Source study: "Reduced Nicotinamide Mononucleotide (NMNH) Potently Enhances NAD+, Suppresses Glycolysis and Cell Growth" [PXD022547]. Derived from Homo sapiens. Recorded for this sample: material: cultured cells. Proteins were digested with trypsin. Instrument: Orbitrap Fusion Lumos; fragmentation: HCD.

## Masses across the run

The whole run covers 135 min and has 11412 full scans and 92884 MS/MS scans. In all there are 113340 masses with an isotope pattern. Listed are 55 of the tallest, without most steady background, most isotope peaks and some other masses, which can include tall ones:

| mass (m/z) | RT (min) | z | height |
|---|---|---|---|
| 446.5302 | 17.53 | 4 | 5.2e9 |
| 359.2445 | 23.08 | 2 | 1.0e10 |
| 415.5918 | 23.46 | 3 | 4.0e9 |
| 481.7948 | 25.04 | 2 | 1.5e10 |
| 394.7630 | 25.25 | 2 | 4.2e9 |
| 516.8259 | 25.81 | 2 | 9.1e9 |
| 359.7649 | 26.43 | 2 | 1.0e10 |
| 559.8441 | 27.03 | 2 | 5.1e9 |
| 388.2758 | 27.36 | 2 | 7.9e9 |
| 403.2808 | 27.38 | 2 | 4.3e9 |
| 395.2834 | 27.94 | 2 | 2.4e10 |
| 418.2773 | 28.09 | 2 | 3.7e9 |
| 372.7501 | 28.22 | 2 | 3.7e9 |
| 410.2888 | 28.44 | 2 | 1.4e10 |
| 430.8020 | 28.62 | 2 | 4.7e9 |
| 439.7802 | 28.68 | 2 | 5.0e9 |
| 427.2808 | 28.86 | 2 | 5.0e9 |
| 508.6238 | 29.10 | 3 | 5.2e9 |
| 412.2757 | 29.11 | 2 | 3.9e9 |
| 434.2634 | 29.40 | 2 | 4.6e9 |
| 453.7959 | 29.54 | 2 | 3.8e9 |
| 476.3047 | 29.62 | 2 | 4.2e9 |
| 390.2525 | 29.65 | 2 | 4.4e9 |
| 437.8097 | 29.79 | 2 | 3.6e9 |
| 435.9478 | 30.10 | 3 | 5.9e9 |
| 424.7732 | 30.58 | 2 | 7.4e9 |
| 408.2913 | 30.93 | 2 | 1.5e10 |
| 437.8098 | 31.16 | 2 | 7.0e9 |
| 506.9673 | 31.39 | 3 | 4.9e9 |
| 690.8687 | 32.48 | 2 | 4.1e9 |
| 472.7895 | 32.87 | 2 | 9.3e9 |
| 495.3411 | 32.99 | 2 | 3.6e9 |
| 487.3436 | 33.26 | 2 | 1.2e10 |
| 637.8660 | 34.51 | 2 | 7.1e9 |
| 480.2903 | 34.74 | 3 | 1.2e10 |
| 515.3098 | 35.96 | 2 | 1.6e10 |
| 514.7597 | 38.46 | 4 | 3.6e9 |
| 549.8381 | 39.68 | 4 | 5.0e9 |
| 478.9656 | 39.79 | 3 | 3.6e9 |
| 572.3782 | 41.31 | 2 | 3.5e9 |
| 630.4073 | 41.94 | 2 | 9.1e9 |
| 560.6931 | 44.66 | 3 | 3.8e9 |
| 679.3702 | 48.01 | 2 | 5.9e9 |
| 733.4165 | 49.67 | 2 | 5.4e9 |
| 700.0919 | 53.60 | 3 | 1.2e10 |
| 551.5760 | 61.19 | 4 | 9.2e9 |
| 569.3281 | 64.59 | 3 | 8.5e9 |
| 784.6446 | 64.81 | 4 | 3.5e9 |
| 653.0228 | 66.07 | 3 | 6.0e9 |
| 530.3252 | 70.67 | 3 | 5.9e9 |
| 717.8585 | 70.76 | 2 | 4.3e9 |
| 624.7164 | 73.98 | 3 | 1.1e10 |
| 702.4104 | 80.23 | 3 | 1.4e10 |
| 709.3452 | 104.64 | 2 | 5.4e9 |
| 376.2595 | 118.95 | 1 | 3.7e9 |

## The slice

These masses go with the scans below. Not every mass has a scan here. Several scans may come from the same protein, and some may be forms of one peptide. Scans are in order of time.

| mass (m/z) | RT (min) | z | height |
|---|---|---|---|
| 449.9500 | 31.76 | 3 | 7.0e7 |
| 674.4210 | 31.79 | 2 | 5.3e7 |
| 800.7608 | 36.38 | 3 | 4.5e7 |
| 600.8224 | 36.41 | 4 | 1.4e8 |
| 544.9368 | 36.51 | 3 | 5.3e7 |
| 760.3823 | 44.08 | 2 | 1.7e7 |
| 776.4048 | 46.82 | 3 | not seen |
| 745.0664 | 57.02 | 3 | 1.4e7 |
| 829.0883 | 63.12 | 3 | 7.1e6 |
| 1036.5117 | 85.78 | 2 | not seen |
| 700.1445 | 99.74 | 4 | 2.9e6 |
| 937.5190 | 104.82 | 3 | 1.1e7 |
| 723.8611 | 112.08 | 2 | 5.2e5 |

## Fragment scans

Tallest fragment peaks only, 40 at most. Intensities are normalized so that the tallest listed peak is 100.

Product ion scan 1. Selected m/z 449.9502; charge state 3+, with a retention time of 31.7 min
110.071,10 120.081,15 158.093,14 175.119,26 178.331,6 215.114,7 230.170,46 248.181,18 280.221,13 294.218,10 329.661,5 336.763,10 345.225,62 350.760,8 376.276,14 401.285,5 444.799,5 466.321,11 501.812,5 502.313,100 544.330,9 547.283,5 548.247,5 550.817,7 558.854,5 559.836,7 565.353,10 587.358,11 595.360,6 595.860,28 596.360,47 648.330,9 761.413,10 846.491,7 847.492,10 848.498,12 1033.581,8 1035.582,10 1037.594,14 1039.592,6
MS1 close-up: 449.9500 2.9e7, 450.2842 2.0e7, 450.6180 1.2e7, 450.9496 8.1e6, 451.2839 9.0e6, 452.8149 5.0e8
Peak identities:
175.119: y1
345.225: y3
547.283: y5
648.330: y6
761.413: y7
294.218: b1^2+
350.760: b2^2+
401.285: b3^2+
444.799: b4^2+
502.313: b5^2+
558.854: b6^2+
158.093: y1-NH3
215.114: y2-NH3
230.170: intact tag
Best match: (+229.16)-K(+229.16)LTSDLGR
Reliability: 99%

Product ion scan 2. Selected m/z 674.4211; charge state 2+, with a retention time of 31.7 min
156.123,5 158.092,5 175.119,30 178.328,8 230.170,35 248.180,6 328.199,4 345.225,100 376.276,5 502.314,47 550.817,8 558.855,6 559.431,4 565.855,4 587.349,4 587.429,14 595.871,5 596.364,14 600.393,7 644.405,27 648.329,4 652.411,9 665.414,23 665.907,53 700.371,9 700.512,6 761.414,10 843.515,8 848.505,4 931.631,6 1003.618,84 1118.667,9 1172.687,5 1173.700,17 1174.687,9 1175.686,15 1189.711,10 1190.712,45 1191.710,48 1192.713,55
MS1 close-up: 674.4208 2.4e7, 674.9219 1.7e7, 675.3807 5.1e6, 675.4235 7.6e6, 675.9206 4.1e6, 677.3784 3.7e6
The same neutral mass as scan 1, at another charge and at about the same time. The peaks in common include scan 1's b5^2+, b6^2+, y1, y3, y6 and y7.
Peak identities:
175.119: y1
345.225: y3
648.329: y6
761.414: y7
587.429: b1
700.512: b2
1003.618: b5
502.314: b5^2+
558.855: b6^2+
158.092: y1-NH3
328.199: y3-NH3
559.431: a1
665.414: precursor-H2O^2+
665.907: precursor-NH3^2+
230.170: intact tag
Best match: (+229.16)-K(+229.16)LTSDLGR
Reliability: 99%

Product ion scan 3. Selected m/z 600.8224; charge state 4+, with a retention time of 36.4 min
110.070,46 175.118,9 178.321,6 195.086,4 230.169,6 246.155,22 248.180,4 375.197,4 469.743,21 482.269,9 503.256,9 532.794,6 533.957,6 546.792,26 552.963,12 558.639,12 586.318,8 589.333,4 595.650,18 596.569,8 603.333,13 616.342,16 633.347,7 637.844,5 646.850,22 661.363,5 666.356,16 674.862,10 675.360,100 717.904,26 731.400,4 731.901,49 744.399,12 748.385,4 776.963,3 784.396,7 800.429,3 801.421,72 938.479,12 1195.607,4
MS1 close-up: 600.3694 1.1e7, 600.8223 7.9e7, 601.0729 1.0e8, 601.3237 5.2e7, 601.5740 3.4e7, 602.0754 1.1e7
Peak identities:
175.118: y1
246.155: y2
375.197: y3
503.256: y4
616.342: y5
744.399: y6
801.421: y7
938.479: y8
469.743: y8^2+
1195.607: y11
482.269: b4^2+
546.792: b5^2+
603.333: b6^2+
646.850: b7^2+
675.360: b8^2+
731.901: b9^2+
800.429: b10^2+
533.957: b10^3+
552.963: b11^3+
595.650: b12^3+
633.347: b13^3+
784.396: y7-NH3
637.844: b7-H2O^2+
666.356: b8-H2O^2+
596.569: precursor-NH3^4+
195.086: int(HG)
110.070: imm. H
230.169: intact tag
Best match: (+229.16)-SK(+229.16)C(+57.02)EELSGLHGQLQEAR
Reliability: 99%

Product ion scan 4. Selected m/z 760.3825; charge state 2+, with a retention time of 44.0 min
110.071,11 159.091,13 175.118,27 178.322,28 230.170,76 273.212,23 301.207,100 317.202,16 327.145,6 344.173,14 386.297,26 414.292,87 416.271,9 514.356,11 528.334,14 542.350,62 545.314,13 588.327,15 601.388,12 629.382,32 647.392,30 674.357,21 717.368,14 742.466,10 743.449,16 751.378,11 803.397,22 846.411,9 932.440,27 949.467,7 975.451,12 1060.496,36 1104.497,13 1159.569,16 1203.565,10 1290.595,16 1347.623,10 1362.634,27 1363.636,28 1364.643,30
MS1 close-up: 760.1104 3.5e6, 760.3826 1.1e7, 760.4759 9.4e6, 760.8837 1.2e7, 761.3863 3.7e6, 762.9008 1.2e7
Peak identities:
175.118: y1
588.327: y4
717.368: y5
846.411: y6
975.451: y7
1104.497: y8
1203.565: y9
317.202: b1
416.271: b2
545.314: b3
674.357: b4
803.397: b5
932.440: b6
1060.496: b7
1159.569: b8
344.173: y2-NH3
751.378: precursor-H2O^2+
159.091: imm. W
230.170: intact tag
Best match: (+229.16)-SVEEEEQVWR
Reliability: 99%

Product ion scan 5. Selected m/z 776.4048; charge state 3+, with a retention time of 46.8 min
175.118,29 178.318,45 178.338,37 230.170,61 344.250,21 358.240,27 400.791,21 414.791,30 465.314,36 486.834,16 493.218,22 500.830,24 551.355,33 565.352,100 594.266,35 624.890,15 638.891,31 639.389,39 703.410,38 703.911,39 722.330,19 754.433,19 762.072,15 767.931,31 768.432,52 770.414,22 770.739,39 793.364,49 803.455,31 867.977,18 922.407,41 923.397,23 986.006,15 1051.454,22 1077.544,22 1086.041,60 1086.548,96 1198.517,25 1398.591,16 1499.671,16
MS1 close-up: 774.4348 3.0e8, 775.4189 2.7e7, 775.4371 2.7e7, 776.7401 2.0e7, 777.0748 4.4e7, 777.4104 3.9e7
Peak identities:
175.118: y1
493.218: y4
594.266: y5
722.330: y6
793.364: y7
922.407: y8
1051.454: y9
1198.517: y10
1398.591: y12
1499.671: y13
358.240: b2^2+
414.791: b3^2+
465.314: b4^2+
500.830: b5^2+
565.352: b6^2+
638.891: b7^2+
703.410: b8^2+
767.931: b9^2+
803.455: b10^2+
770.414: precursor-H2O^3+
770.739: precursor-NH3^3+
230.170: intact tag
639.389: b7^2+ isotope
703.911: b8^2+ isotope
768.432: b9^2+ isotope
Best match: (+229.16)-QK(+229.16)LTAEFEEAQTSAC(+57.02)R
Reliability: 99%

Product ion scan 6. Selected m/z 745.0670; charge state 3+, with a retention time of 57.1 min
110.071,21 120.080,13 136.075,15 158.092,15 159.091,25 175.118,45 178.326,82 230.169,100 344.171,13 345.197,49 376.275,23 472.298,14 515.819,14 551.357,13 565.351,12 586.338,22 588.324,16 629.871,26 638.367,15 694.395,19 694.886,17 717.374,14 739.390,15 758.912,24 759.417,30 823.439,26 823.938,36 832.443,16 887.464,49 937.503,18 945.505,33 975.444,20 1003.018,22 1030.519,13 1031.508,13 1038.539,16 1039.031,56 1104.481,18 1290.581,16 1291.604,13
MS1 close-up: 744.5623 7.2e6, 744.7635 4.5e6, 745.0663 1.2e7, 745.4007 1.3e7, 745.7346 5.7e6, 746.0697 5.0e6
Against scan 4, this peptide measures about 713.43 Da heavier. Recurring here: that scan's y1, y4, y5, y7 and y8.
Peak identities:
175.118: y1
588.324: y4
717.374: y5
975.444: y7
1104.481: y8
1290.581: y10
345.197: b1
586.338: b3
472.298: b4^2+
515.819: b5^2+
565.351: b6^2+
629.871: b7^2+
694.395: b8^2+
758.912: b9^2+
823.439: b10^2+
887.464: b11^2+
158.092: y1-NH3
344.171: y2-NH3
739.390: precursor-NH3^3+
159.091: imm. W
230.169: intact tag
759.417: b9^2+ isotope
823.938: b10^2+ isotope
Best match: (+229.16)-DLQK(+229.16)SVEEEEQVWR
Reliability: 99%

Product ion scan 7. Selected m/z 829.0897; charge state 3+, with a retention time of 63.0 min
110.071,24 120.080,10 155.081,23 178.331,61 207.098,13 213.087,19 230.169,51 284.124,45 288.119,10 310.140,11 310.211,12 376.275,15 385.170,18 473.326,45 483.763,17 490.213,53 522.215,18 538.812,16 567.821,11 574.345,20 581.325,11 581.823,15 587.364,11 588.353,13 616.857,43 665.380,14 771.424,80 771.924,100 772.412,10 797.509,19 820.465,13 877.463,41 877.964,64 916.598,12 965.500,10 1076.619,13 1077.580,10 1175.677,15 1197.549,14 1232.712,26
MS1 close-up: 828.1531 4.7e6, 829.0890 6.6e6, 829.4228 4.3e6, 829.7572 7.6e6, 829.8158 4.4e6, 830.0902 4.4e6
Peak identities:
207.098: y2
490.213: y5
1076.619: b5
538.812: b5^2+
1175.677: b6
588.353: b6^2+
1232.712: b7
616.857: b7^2+
665.380: b8^2+
771.424: b10^2+
877.463: b12^2+
284.124: int(EPG)
288.119: int(GET)
310.140: int(PPD)
385.170: int(PGET)
230.169: intact tag
771.924: b10^2+ isotope
877.964: b12^2+ isotope
Best match: (+229.16)-LSK(+229.16)EC(+57.02)VGPPDPDLEPGETS
Reliability: 99%

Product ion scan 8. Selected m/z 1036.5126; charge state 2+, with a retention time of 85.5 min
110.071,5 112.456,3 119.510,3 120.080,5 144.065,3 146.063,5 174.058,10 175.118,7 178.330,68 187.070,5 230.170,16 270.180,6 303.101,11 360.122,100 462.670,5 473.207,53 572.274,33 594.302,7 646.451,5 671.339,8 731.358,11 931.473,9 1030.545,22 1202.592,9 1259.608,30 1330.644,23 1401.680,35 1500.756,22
Peak identities:
175.118: y1
594.302: y5
731.358: y6
931.473: y8
1030.545: y9
1202.592: y11
1259.608: y12
1330.644: y13
1401.680: y14
1500.756: y15
174.058: b1
303.101: b2
360.122: b3
473.207: b4
572.274: b5
671.339: b6
146.063: a1
187.070: int(EG)
270.180: int(GLV)
110.071: imm. H
120.080: imm. F
Best match: (+42.01)-MEGLVVAAGGDVSLHNFSAR
Reliability: 99%

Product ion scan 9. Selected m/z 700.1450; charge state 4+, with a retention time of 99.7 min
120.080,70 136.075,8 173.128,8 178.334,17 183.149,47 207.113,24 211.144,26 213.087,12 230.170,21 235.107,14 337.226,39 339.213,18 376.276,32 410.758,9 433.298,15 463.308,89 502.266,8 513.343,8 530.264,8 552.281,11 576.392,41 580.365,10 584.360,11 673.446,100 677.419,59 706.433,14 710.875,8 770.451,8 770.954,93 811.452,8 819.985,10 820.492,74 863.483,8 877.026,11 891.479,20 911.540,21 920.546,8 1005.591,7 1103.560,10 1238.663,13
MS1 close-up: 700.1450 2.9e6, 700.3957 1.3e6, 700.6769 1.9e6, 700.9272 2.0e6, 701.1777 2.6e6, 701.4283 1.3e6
Peak identities:
376.276: y1
463.308: y2
576.392: y3
673.446: y4
337.226: y4^2+
410.758: y5^2+
235.107: b2
1238.663: b9
207.113: a2
183.149: int(LP-CO)
211.144: int(LP)
213.087: int(PD)
530.264: int(PDIGF)
584.360: int(PEK(+229.16))
891.479: int(PEK(+229.16)SGY)
120.080: imm. F
136.075: imm. Y
230.170: intact tag
Best match: SFLPEK(+229.16)SGYPDIGFPLFPLSK(+229.16)
Reliability: 90%

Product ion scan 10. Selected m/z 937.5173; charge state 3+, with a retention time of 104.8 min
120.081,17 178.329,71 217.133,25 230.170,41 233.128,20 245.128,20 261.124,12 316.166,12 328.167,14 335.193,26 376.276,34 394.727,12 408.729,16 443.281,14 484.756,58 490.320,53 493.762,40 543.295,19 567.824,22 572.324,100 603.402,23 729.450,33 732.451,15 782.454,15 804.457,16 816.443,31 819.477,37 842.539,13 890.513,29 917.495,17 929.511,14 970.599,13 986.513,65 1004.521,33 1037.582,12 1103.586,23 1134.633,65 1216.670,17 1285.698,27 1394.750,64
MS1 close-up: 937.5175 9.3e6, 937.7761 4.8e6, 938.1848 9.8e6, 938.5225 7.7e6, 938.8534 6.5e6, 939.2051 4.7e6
Peak identities:
376.276: y1
490.320: y2
603.402: y3
732.451: y4
819.477: y5
890.513: y6
1037.582: y7
1134.633: y8
567.824: y8^2+
1394.750: y10
443.281: b2
572.324: b3
816.443: b5
917.495: b6
1004.521: b7
1103.586: b8
1216.670: b9
986.513: b7-H2O
1285.698: b10-H2O
217.133: int(PF-CO)
233.128: int(PY-CO)
245.128: int(PF)
261.124: int(PY)
316.166: int(PFA)
120.081: imm. F
230.170: intact tag
Best match: (+229.16)-NVEPFTSVLSLPYPFASEINK(+229.16)
Reliability: 99%

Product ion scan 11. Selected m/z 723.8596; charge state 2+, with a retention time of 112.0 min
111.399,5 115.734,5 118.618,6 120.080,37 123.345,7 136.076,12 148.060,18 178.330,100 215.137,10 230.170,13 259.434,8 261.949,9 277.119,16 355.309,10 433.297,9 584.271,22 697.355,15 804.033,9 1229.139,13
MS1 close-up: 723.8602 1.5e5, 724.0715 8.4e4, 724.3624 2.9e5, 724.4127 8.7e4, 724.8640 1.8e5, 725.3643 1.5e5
Peak identities:
584.271: b3
697.355: b4
230.170: intact tag
Best match: (+229.16)-C(+57.02)HGLSGSC(+57.02)ALR
Reliability: 45%

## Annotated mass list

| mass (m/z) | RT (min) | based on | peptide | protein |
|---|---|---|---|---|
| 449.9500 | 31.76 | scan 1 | (+229.16)-K(+229.16)LTSDLGR | RRBP1 |
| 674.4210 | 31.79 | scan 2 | (+229.16)-K(+229.16)LTSDLGR | RRBP1 |
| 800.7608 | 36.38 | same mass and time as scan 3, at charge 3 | (+229.16)-SK(+229.16)C(+57.02)EELSGLHGQLQEAR | RRBP1 |
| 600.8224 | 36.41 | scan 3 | (+229.16)-SK(+229.16)C(+57.02)EELSGLHGQLQEAR | RRBP1 |
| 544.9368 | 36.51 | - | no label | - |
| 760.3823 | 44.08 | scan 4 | (+229.16)-SVEEEEQVWR | RRBP1 |
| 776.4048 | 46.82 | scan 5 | (+229.16)-QK(+229.16)LTAEFEEAQTSAC(+57.02)R | RRBP1 |
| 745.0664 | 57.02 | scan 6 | (+229.16)-DLQK(+229.16)SVEEEEQVWR | RRBP1 |
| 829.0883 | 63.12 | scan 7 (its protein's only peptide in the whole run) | (+229.16)-LSK(+229.16)EC(+57.02)VGPPDPDLEPGETS | GRIPAP1 (rests on one peptide) |
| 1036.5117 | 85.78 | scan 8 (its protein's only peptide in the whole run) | (+42.01)-MEGLVVAAGGDVSLHNFSAR | PSMG4 (rests on one peptide) |
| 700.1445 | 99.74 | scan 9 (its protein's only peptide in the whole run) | SFLPEK(+229.16)SGYPDIGFPLFPLSK(+229.16) | UBE2O (rests on one peptide) |
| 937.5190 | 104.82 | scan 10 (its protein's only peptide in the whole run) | (+229.16)-NVEPFTSVLSLPYPFASEINK(+229.16) | MRPL1 (rests on one peptide) |
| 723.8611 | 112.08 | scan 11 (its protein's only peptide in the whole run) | (+229.16)-C(+57.02)HGLSGSC(+57.02)ALR (only a guess) | WNT6, if the peptide is right (rests on one peptide) |

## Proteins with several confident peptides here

- Scans 1, 2, 3, 4, 5 and 6: 5 peptides of Ribosome-binding protein 1 (RRBP1, Q9P2E9). These scans cover residues 931-947, 1144-1157, 1309-1324 and 1358-1365 of its 1410 residues.